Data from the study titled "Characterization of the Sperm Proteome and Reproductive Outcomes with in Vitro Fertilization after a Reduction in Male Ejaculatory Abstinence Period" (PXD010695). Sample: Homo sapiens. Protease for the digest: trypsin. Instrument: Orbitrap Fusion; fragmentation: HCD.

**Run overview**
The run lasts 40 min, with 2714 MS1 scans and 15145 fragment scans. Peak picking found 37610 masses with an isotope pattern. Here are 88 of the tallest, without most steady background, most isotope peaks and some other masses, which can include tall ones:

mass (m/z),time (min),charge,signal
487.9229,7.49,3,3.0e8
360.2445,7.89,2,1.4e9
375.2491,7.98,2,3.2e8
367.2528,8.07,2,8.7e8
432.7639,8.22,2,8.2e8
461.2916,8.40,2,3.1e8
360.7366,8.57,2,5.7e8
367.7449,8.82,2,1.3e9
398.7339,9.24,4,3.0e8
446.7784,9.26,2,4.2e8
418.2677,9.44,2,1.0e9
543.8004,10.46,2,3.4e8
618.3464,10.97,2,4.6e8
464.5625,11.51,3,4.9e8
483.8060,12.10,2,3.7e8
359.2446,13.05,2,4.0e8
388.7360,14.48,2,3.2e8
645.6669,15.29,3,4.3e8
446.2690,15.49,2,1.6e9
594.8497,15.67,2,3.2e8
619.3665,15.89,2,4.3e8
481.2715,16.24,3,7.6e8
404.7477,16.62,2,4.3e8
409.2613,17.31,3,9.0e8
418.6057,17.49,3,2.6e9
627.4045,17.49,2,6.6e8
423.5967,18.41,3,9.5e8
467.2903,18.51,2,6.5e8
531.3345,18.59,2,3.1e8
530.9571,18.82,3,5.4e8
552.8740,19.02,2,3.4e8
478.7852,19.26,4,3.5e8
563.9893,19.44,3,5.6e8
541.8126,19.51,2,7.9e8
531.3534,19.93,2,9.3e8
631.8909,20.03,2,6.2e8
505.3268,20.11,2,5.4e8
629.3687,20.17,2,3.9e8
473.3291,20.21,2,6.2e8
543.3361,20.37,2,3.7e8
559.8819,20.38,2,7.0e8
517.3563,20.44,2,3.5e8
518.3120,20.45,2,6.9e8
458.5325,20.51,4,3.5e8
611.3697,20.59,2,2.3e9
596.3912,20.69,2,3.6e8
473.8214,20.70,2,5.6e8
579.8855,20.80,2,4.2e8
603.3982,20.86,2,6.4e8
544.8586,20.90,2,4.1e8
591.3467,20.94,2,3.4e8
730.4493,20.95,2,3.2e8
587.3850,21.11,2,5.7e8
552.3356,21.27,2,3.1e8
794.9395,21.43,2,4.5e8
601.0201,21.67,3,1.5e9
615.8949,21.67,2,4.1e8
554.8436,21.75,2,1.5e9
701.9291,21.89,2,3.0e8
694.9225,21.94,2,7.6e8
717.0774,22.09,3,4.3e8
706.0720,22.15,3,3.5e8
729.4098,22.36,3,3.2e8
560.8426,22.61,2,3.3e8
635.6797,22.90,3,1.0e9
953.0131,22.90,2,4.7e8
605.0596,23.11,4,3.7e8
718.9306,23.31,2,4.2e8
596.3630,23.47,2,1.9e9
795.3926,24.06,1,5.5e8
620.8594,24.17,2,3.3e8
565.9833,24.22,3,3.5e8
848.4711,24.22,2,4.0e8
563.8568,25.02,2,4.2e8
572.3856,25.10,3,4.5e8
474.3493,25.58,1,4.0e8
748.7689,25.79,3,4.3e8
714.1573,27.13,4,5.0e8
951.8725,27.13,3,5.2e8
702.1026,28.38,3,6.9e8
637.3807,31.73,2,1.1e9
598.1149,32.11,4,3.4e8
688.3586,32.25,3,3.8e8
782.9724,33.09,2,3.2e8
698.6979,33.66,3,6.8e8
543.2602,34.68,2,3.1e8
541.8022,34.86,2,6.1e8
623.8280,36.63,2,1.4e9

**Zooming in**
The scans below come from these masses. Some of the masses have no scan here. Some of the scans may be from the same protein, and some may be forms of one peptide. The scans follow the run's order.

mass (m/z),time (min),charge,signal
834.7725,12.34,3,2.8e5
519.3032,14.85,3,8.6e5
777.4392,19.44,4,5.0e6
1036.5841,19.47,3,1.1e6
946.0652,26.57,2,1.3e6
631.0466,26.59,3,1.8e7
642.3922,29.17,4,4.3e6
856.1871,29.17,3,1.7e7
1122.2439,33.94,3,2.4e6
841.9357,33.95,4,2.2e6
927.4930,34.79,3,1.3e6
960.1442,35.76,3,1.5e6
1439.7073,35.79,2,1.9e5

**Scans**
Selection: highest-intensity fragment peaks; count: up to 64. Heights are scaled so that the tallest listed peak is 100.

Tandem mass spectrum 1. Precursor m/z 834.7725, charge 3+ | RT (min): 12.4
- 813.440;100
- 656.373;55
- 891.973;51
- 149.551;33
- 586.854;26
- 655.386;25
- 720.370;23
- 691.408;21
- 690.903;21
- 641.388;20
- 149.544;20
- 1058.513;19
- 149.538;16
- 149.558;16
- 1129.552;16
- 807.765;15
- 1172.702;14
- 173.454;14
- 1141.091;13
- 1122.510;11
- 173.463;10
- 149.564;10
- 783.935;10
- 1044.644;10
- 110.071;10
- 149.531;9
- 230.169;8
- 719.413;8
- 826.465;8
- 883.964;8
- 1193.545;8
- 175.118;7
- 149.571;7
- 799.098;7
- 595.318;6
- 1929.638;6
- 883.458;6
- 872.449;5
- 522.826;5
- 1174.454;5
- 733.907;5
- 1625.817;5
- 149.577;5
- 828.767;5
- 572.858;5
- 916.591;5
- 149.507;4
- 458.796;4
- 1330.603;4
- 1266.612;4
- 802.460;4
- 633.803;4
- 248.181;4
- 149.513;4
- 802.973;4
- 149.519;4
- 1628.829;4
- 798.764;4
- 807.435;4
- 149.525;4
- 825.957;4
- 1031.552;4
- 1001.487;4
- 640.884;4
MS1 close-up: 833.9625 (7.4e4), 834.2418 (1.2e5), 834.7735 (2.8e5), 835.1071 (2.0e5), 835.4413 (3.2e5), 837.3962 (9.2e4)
Match: [TMT6plex]-EK[TMT6plex]TVQQHAGETDPVTTM[Oxidation]R
Conf.: confident, 98%
Ions assigned:
| m/z | ion |
|---|---|
| 110.071 | imm(H) |
| 175.118 | y1 |
| 230.169 | intact tag |
| 458.796 | b4^2 |
| 522.826 | b5^2 |
| 586.854 | b6^2 |
| 655.386 | b7^2 |
| 656.373 | y6-64 |
| 690.903 | b8^2 |
| 691.408 | b8^2 iso1 |
| 719.413 | b9^2 |
| 720.370 | y6 |
| 783.935 | b10^2 |
| 813.440 | parent-64^3 |
| 828.767 | parent-18^3 |
| 872.449 | y8-64 |
| 883.458 | b12-17^2 |
| 883.964 | b12-17^2 iso1 |
| 891.973 | b12^2 |
| 916.591 | b4 |
| 1001.487 | y9-64 |
| 1031.552 | b15-18^2 |
| 1044.644 | b5 |
| 1058.513 | y10-64 |
| 1122.510 | y10 |
| 1129.552 | y11-64 |
| 1172.702 | b6 |
| 1193.545 | y11 |
| 1266.612 | y12-64 |
| 1330.603 | y12 |

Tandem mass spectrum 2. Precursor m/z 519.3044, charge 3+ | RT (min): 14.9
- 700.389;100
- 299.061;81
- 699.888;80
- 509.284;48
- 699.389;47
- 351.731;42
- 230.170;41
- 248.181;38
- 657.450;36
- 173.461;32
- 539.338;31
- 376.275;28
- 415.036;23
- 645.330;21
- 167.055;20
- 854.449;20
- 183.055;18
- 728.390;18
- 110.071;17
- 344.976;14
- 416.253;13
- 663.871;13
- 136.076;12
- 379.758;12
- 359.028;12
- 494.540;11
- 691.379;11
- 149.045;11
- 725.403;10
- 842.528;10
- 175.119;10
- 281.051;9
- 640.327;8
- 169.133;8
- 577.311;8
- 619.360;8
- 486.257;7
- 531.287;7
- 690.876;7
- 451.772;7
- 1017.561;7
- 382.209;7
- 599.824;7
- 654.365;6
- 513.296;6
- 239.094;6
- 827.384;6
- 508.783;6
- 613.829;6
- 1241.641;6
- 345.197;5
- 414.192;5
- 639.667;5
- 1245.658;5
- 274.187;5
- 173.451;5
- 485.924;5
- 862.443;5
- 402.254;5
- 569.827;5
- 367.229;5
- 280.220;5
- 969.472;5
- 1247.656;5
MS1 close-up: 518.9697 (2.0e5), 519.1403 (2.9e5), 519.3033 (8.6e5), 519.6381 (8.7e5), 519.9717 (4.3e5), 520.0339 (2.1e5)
Match: [TMT6plex]-K[TMT6plex]DEADYK[TMT6plex]
Conf.: confident, 99%
Ions assigned:
| m/z | ion |
|---|---|
| 136.076 | imm(Y) |
| 230.170 | intact tag |
| 351.731 | b2^2 |
| 376.275 | y1 |
| 416.253 | b3^2 |
| 451.772 | b4^2 |
| 509.284 | b5^2 |
| 513.296 | parent-18^3 |
| 539.338 | y2 |
| 654.365 | y3 |
| 725.403 | y4 |
| 854.449 | y5 |
| 969.472 | y6 |
| 1017.561 | b5 |

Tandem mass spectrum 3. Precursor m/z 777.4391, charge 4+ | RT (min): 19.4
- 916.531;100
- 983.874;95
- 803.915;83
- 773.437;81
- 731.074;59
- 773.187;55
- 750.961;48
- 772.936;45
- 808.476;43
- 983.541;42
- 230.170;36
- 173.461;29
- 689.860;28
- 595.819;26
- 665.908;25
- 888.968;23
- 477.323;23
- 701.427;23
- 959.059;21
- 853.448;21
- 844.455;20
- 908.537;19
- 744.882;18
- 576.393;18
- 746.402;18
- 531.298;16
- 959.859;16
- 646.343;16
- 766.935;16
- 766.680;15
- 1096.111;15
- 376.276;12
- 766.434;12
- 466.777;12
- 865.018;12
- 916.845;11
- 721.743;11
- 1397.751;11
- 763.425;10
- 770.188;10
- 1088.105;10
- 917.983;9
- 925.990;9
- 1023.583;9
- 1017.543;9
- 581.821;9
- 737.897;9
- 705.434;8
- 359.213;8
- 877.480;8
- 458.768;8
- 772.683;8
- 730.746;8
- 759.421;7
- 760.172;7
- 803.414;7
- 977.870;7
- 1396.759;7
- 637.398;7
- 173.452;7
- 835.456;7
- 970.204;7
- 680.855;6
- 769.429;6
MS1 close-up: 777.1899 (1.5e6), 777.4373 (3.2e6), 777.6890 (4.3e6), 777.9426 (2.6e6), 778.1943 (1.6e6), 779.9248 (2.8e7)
Match: [TMT6plex]-ESK[TMT6plex]EEETSIDVAGK[TMT6plex]PNEVTK[TMT6plex]
Conf.: confident, 99%
Ions assigned:
| m/z | ion |
|---|---|
| 230.170 | intact tag |
| 359.213 | b1 |
| 376.276 | y1 |
| 458.768 | y6^2 |
| 466.777 | b4^2 |
| 477.323 | y2 |
| 531.298 | b5^2 |
| 576.393 | y3 |
| 595.819 | b6^2 |
| 637.398 | y7^2 |
| 646.343 | b7^2 |
| 665.908 | y8^2 |
| 680.855 | b8-18^2 |
| 689.860 | b8^2 |
| 701.427 | y9^2 |
| 705.434 | y4 |
| 731.074 | b14^3 |
| 746.402 | b9^2 |
| 750.961 | y10^2 |
| 763.425 | b15^3 |
| 772.936 | parent-18^4 |
| 773.187 | parent-17^4 |
| 773.437 | parent-17^4 iso1 |
| 803.915 | b10^2 |
| 808.476 | y11^2 |
| 844.455 | b17^3 |
| 853.448 | b11^2 |
| 865.018 | y12^2 |
| 877.480 | b18^3 |
| 888.968 | b12^2 |
| 908.537 | y13^2 |
| 916.531 | y6 |
| 916.845 | y19^3 |
| 959.059 | y14^2 |
| 1023.583 | y15^2 |
| 1088.105 | y16^2 |
| 1096.111 | b14^2 |

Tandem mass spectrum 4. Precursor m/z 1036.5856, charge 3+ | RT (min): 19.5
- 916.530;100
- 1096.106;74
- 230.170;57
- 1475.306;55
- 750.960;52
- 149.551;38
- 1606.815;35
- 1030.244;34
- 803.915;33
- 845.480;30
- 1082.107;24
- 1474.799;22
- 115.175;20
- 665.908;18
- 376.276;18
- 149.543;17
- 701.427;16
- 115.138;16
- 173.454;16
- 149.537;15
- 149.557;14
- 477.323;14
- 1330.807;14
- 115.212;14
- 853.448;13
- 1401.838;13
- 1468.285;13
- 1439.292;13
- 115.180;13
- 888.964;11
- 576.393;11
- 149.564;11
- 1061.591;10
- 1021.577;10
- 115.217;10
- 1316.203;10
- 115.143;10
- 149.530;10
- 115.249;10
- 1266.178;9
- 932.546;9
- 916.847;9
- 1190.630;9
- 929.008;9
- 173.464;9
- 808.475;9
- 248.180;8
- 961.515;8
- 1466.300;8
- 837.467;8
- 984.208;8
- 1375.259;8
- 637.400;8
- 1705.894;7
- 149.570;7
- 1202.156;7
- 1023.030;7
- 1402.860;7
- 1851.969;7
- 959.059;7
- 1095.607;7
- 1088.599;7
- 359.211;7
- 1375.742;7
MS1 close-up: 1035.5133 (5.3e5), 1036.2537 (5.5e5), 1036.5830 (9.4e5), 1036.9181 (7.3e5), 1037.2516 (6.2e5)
Match: [TMT6plex]-ESK[TMT6plex]EEETSIDVAGK[TMT6plex]PNEVTK[TMT6plex] picked at isotope +1
Conf.: confident, 99%
Ions assigned:
| m/z | ion |
|---|---|
| 230.170 | intact tag |
| 359.211 | b1 |
| 376.276 | y1 |
| 477.323 | y2 |
| 576.393 | y3 |
| 637.400 | y7^2 |
| 665.908 | y8^2 |
| 701.427 | y9^2 |
| 750.960 | y10^2 |
| 803.915 | b10^2 |
| 808.475 | y11^2 |
| 853.448 | b11^2 |
| 888.964 | b12^2 |
| 916.530 | y6 |
| 916.847 | y19^3 |
| 932.546 | b4 |
| 959.059 | y14^2 |
| 1030.244 | parent-18^3 |
| 1061.591 | b5 |
| 1096.106 | b14^2 |
| 1190.630 | b6 |
| 1266.178 | b17^2 |
| 1330.807 | y8 |
| 1401.838 | y9 |
| 1606.815 | b10 |
| 1705.894 | b11 |

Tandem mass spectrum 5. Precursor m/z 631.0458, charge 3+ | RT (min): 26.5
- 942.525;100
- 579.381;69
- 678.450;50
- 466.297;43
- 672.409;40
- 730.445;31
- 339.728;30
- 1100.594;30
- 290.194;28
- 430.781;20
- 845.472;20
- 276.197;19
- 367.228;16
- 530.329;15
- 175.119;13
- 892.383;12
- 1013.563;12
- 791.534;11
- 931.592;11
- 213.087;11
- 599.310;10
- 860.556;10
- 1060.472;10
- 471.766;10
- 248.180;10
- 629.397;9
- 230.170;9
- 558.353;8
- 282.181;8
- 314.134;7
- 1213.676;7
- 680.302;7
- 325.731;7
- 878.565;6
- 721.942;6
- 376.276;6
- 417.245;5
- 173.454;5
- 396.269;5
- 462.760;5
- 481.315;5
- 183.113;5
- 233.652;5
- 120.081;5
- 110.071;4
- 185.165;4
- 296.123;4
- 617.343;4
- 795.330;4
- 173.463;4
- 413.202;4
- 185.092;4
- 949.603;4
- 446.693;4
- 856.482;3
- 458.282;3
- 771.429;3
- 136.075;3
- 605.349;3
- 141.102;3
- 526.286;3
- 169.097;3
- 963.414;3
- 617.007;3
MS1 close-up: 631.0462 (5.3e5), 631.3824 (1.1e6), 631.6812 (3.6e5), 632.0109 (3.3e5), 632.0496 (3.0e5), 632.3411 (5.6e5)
Match: [TMT6plex]-HVIVLSAPDTVLIER
Conf.: confident, 99%
Ions assigned:
| m/z | ion |
|---|---|
| 110.071 | imm(H) |
| 141.102 | int AP-28 |
| 169.097 | int AP |
| 175.119 | y1 |
| 185.092 | int PD-28 |
| 213.087 | int PD |
| 230.170 | intact tag |
| 233.652 | b2^2 |
| 290.194 | b3^2 |
| 296.123 | int PDT-18 |
| 314.134 | int PDT |
| 339.728 | b4^2 |
| 367.228 | b1 |
| 396.269 | b5^2 |
| 413.202 | int PDTV |
| 417.245 | y3 |
| 430.781 | b6-18^2 |
| 462.760 | y8-18^2 |
| 466.297 | b2 |
| 471.766 | y8^2 |
| 526.286 | int PDTVL |
| 530.329 | y4 |
| 579.381 | b3 |
| 629.397 | y5 |
| 678.450 | b4 |
| 730.445 | y6 |
| 791.534 | b5 |
| 845.472 | y7 |
| 860.556 | b6-18 |
| 878.565 | b6 |
| 931.592 | b7-18 |
| 942.525 | y8 |
| 949.603 | b7 |
| 1013.563 | y9 |
| 1100.594 | y10 |
| 1213.676 | y11 |

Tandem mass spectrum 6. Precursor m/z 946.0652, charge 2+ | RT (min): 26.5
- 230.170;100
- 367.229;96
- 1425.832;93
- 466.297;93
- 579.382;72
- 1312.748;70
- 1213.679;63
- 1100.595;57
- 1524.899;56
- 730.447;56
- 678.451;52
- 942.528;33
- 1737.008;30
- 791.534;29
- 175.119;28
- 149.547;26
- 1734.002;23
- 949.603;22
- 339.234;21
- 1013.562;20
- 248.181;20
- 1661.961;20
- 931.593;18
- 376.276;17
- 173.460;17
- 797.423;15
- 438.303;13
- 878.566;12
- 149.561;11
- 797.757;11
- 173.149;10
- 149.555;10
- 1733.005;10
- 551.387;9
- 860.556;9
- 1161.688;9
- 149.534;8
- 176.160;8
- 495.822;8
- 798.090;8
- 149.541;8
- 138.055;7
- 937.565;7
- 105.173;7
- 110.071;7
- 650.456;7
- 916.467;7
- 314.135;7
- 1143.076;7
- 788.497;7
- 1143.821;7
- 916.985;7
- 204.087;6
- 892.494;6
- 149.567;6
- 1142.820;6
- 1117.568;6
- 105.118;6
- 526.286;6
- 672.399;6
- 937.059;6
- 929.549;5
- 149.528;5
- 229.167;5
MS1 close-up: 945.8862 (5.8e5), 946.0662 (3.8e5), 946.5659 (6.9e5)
Same neutral mass as scan 5, at another charge and at about the same time. Recurring here: scan 5's b6, b7, y1, y6, y8, y9, y10 and y11.
Match: [TMT6plex]-HVIVLSAPDTVLIER
Conf.: confident, 99%
Ions assigned:
| m/z | ion |
|---|---|
| 110.071 | imm(H) |
| 175.119 | y1 |
| 230.170 | intact tag |
| 314.135 | int PDT |
| 339.234 | a1 |
| 367.229 | b1 |
| 438.303 | a2 |
| 466.297 | b2 |
| 526.286 | int PDTVL |
| 551.387 | a3 |
| 579.382 | b3 |
| 650.456 | a4 |
| 672.399 | b11-18^2 |
| 678.451 | b4 |
| 730.447 | y6 |
| 791.534 | b5 |
| 860.556 | b6-18 |
| 878.566 | b6 |
| 931.593 | b7-18 |
| 937.059 | parent-18^2 |
| 937.565 | parent-18^2 iso1 |
| 942.528 | y8 |
| 949.603 | b7 |
| 1013.562 | y9 |
| 1100.595 | y10 |
| 1161.688 | b9 |
| 1213.679 | y11 |
| 1312.748 | y12 |
| 1425.832 | y13 |
| 1524.899 | y14 |

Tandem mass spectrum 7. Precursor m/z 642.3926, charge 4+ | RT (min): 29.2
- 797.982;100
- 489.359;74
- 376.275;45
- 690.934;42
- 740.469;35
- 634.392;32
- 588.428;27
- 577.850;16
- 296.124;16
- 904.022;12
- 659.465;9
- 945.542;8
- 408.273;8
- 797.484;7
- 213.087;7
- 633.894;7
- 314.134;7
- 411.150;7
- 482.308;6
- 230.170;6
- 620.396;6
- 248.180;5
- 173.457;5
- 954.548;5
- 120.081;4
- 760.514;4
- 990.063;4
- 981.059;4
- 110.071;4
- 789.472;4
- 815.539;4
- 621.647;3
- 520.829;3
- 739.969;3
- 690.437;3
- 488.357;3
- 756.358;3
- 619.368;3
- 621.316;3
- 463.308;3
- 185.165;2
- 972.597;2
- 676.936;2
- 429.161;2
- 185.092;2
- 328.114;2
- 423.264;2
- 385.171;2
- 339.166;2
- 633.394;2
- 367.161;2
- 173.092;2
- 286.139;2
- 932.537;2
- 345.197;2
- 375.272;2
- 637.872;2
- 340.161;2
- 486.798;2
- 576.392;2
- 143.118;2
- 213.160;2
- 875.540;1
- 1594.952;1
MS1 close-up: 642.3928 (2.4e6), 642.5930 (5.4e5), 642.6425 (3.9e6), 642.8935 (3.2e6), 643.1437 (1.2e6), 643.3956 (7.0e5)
Match: [TMT6plex]-DIK[TMT6plex]PQNLLVDPDTAVLK[TMT6plex]
Conf.: confident, 99%
Ions assigned:
| m/z | ion |
|---|---|
| 173.092 | int TA |
| 185.092 | int DP-28 |
| 185.165 | int LV-28 |
| 213.087 | int DP |
| 213.160 | int LV |
| 230.170 | intact tag |
| 296.124 | int PDT-18 |
| 314.134 | int PDT |
| 328.114 | int DPD |
| 340.161 | int PQN |
| 345.197 | b1 |
| 376.275 | y1 |
| 385.171 | int PDTA |
| 408.273 | b3^2 |
| 429.161 | int DPDT |
| 486.798 | y7^2 |
| 489.359 | y2 |
| 520.829 | b5^2 |
| 577.850 | b6^2 |
| 588.428 | y3 |
| 634.392 | b7^2 |
| 659.465 | y4 |
| 690.934 | b8^2 |
| 740.469 | b9^2 |
| 760.514 | y5 |
| 789.472 | b10-17^2 |
| 797.982 | b10^2 |
| 815.539 | b3 |
| 875.540 | y6 |
| 904.022 | b12^2 |
| 945.542 | b13-18^2 |
| 954.548 | b13^2 |
| 972.597 | y7 |
| 981.059 | b14-18^2 |
| 990.063 | b14^2 |
| 1594.952 | b10 |

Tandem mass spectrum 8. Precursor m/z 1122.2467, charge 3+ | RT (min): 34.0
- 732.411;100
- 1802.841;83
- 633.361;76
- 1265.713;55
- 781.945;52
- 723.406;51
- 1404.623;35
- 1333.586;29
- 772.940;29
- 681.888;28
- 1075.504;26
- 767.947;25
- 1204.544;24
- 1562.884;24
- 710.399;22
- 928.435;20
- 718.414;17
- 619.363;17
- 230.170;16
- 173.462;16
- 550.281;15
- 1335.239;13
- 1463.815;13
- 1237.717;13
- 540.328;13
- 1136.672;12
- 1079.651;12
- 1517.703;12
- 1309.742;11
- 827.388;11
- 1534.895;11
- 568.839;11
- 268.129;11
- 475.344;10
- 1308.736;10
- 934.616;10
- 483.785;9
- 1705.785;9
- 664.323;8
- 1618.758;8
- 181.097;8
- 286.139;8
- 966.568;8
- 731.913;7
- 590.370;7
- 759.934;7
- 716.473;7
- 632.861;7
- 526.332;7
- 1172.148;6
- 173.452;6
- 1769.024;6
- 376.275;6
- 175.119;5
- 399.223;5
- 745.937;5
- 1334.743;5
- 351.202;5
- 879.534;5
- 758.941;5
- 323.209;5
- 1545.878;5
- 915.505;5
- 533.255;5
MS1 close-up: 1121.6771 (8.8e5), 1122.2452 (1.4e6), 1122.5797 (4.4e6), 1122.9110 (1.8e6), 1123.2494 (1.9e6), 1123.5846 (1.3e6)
Match: [TMT6plex]-EK[TMT6plex]YSIGEPTVPSTLAEEFTYNPFMR
Conf.: confident, 98%
Ions assigned:
| m/z | ion |
|---|---|
| 175.119 | y1 |
| 230.170 | intact tag |
| 268.129 | int PST-18 |
| 286.139 | int PST |
| 399.223 | int PSTL |
| 483.785 | b4^2 |
| 533.255 | y4-17 |
| 540.328 | b5^2 |
| 550.281 | y4 |
| 568.839 | b6^2 |
| 633.361 | b7^2 |
| 664.323 | y5 |
| 681.888 | b8^2 |
| 716.473 | b2 |
| 723.406 | b9-18^2 |
| 732.411 | b9^2 |
| 772.940 | b10-18^2 |
| 781.945 | b10^2 |
| 827.388 | y6 |
| 879.534 | b3 |
| 915.505 | b13-18^2 |
| 928.435 | y7 |
| 966.568 | b4 |
| 1075.504 | y8 |
| 1079.651 | b5 |
| 1136.672 | b6 |
| 1204.544 | y9 |
| 1237.717 | a7 |
| 1265.713 | b7 |
| 1333.586 | y10 |
| 1404.623 | y11 |
| 1463.815 | b9 |
| 1517.703 | y12 |
| 1534.895 | a10 |
| 1562.884 | b10 |
| 1618.758 | y13 |
| 1705.785 | y14 |
| 1802.841 | y15 |

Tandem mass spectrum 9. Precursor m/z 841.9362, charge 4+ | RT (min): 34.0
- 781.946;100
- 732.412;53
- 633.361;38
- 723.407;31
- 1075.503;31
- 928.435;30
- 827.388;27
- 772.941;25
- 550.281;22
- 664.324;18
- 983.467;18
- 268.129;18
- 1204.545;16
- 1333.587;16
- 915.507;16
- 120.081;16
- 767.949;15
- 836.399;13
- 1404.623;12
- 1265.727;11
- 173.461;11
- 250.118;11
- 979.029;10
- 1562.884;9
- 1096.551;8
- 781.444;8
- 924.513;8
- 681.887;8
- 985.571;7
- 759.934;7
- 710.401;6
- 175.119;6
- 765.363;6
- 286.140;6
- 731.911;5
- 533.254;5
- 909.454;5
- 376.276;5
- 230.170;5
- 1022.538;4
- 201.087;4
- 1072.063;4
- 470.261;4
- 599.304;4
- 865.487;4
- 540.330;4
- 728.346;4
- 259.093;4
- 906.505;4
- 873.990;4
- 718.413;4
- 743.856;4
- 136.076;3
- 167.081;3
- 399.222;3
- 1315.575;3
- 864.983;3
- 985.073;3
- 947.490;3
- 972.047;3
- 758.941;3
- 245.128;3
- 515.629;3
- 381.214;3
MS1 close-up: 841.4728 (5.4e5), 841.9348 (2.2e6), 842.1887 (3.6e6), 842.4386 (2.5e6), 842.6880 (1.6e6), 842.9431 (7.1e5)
Same neutral mass as scan 8, in a different charge state and at about the same time. Recurring here: scan 8's y4, y5, y6, y7, y8, y9, y10 and y11.
Match: [TMT6plex]-EK[TMT6plex]YSIGEPTVPSTLAEEFTYNPFMR
Conf.: confident, 99%
Ions assigned:
| m/z | ion |
|---|---|
| 120.081 | imm(F) |
| 136.076 | imm(Y) |
| 175.119 | y1 |
| 201.087 | int AE |
| 230.170 | intact tag |
| 245.128 | int PF |
| 259.093 | int EE |
| 268.129 | int PST-18 |
| 286.140 | int PST |
| 399.222 | int PSTL |
| 470.261 | int PSTLA |
| 533.254 | y4-17 |
| 540.330 | b5^2 |
| 550.281 | y4 |
| 599.304 | int PSTLAE |
| 633.361 | b7^2 |
| 664.324 | y5 |
| 681.887 | b8^2 |
| 723.407 | b9-18^2 |
| 732.412 | b9^2 |
| 772.941 | b10-18^2 |
| 781.946 | b10^2 |
| 827.388 | y6 |
| 864.983 | b12-18^2 |
| 865.487 | b12-18^2 iso1 |
| 873.990 | b12^2 |
| 915.507 | b13-18^2 |
| 924.513 | b13^2 |
| 928.435 | y7 |
| 972.047 | b14-18^2 |
| 1075.503 | y8 |
| 1204.545 | y9 |
| 1315.575 | y10-18 |
| 1333.587 | y10 |
| 1404.623 | y11 |
| 1562.884 | b10 |

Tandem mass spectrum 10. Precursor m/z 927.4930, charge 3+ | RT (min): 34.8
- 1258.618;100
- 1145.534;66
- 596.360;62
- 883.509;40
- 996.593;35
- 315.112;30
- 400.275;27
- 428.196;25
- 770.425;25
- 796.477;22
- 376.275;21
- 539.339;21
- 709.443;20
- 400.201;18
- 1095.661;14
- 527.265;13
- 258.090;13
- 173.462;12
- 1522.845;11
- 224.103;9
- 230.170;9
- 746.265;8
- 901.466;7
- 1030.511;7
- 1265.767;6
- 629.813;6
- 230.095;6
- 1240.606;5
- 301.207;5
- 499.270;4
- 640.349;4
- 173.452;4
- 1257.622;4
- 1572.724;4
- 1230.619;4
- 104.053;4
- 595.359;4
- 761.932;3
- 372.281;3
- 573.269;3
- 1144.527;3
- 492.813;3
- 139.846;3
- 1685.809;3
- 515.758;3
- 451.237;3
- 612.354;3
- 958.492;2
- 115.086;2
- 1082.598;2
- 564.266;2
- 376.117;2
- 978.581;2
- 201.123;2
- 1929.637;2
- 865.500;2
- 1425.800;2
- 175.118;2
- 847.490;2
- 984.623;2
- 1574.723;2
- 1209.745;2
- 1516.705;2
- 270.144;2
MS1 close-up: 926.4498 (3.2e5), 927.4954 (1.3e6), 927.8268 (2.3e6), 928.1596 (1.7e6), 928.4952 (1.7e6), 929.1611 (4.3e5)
Match: [TMT6plex]-AVPTGDMEDLPC[Carbamidomethyl]GLVLSSIGYK[TMT6plex]
Conf.: confident, 99%
Ions assigned:
| m/z | ion |
|---|---|
| 104.053 | imm(M) |
| 201.123 | int LS |
| 230.095 | int PC[Carbamidomethyl]-28 |
| 230.170 | intact tag |
| 258.090 | int PC[Carbamidomethyl] |
| 301.207 | b1 |
| 315.112 | int PC[Carbamidomethyl]G |
| 372.281 | a2 |
| 376.117 | int DME |
| 376.275 | y1 |
| 400.275 | b2 |
| 428.196 | int LPC[Carbamidomethyl]G |
| 527.265 | int PC[Carbamidomethyl]GLV |
| 539.339 | y2 |
| 596.360 | y3 |
| 640.349 | int PC[Carbamidomethyl]GLVL |
| 709.443 | y4 |
| 761.932 | y12^2 |
| 770.425 | b6 |
| 796.477 | y5 |
| 865.500 | y6-18 |
| 883.509 | y6 |
| 901.466 | b7 |
| 978.581 | y7-18 |
| 996.593 | y7 |
| 1030.511 | b8 |
| 1095.661 | y8 |
| 1145.534 | b9 |
| 1230.619 | a10 |
| 1240.606 | b10-18 |
| 1258.618 | b10 |
| 1265.767 | y10 |
| 1425.800 | y11 |
| 1522.845 | y12 |
| 1572.724 | b13 |
| 1685.809 | b14 |

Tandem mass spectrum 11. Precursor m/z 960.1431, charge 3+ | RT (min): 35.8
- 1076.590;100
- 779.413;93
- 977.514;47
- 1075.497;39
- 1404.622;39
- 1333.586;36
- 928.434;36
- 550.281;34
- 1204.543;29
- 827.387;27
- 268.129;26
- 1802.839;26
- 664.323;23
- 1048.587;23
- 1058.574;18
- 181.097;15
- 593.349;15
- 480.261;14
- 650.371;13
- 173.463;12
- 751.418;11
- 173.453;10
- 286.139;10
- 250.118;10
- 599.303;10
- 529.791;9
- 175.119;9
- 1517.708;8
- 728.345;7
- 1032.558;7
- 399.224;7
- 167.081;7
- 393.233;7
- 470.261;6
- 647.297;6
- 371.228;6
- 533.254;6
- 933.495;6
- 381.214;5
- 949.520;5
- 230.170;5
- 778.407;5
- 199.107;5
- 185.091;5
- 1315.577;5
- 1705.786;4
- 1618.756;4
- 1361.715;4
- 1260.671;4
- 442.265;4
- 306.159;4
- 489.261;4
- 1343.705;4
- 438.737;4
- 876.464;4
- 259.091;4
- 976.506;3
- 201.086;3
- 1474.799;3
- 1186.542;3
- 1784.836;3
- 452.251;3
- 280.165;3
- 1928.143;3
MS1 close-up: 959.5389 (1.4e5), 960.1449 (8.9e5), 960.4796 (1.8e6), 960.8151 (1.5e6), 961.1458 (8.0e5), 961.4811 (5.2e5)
Compared with scan 9, this peptide measures about 486.31 Da lighter. Shared peaks include that scan's y4, y5, y6, y7, y8, y9, y10 and y11. Moved by the same mass: that scan's b10 to 1076.590 (b8 here).
Match: [TMT6plex]-YSIGEPTVPSTLAEEFTYNPFMR
Conf.: confident, 99%
Ions assigned:
| m/z | ion |
|---|---|
| 167.081 | int PS-18 |
| 175.119 | y1 |
| 181.097 | int PT-18 |
| 185.091 | int PS |
| 199.107 | int PT |
| 201.086 | int AE |
| 230.170 | intact tag |
| 259.091 | int EE |
| 268.129 | int PST-18 |
| 286.139 | int PST |
| 306.159 | y2 |
| 393.233 | b1 |
| 399.224 | int PSTL |
| 470.261 | int PSTLA |
| 480.261 | b2 |
| 533.254 | y4-17 |
| 550.281 | y4 |
| 593.349 | b3 |
| 599.303 | int PSTLAE |
| 647.297 | y5-17 |
| 650.371 | b4 |
| 664.323 | y5 |
| 751.418 | a5 |
| 779.413 | b5 |
| 827.387 | y6 |
| 876.464 | b6 |
| 928.434 | y7 |
| 949.520 | a7 |
| 977.514 | b7 |
| 1048.587 | a8 |
| 1058.574 | b8-18 |
| 1075.497 | y8 |
| 1076.590 | b8 |
| 1186.542 | y9-18 |
| 1204.543 | y9 |
| 1260.671 | b10 |
| 1315.577 | y10-18 |
| 1333.586 | y10 |
| 1343.705 | b11-18 |
| 1361.715 | b11 |
| 1404.622 | y11 |
| 1474.799 | b12 |
| 1517.708 | y12 |
| 1618.756 | y13 |
| 1705.786 | y14 |
| 1784.836 | y15-18 |
| 1802.839 | y15 |

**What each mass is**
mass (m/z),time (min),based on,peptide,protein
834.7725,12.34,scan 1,[TMT6plex]-EK[TMT6plex]TVQQHAGETDPVTTM[Oxidation]R,HAGH
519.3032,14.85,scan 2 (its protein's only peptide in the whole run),[TMT6plex]-K[TMT6plex]DEADYK[TMT6plex],DNAL4 (rests on one peptide)
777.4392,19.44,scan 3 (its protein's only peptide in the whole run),[TMT6plex]-ESK[TMT6plex]EEETSIDVAGK[TMT6plex]PNEVTK[TMT6plex],SLC16A1 (rests on one peptide)
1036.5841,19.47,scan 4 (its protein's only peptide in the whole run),[TMT6plex]-ESK[TMT6plex]EEETSIDVAGK[TMT6plex]PNEVTK[TMT6plex] picked at isotope +1,SLC16A1 (rests on one peptide)
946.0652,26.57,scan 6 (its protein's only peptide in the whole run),[TMT6plex]-HVIVLSAPDTVLIER,AK8 (rests on one peptide)
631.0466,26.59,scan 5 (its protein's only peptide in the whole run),[TMT6plex]-HVIVLSAPDTVLIER,AK8 (rests on one peptide)
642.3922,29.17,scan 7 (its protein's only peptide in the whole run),[TMT6plex]-DIK[TMT6plex]PQNLLVDPDTAVLK[TMT6plex],GSK3A (rests on one peptide)
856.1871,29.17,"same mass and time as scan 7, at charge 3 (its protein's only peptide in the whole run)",[TMT6plex]-DIK[TMT6plex]PQNLLVDPDTAVLK[TMT6plex],GSK3A (rests on one peptide)
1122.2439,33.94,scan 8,[TMT6plex]-EK[TMT6plex]YSIGEPTVPSTLAEEFTYNPFMR,HAGH
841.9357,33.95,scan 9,[TMT6plex]-EK[TMT6plex]YSIGEPTVPSTLAEEFTYNPFMR,HAGH
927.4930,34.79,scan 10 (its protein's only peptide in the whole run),[TMT6plex]-AVPTGDMEDLPC[Carbamidomethyl]GLVLSSIGYK[TMT6plex],FDXR (rests on one peptide)
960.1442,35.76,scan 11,[TMT6plex]-YSIGEPTVPSTLAEEFTYNPFMR,HAGH
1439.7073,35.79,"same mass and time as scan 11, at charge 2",[TMT6plex]-YSIGEPTVPSTLAEEFTYNPFMR,HAGH

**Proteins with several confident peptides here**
- Scans 1, 8, 9 and 11: 3 peptides of Hydroxyacylglutathione hydrolase, mitochondrial (HAGH, Q16775). These scans cover residues 250-274 and 277-294 of its 308 residues.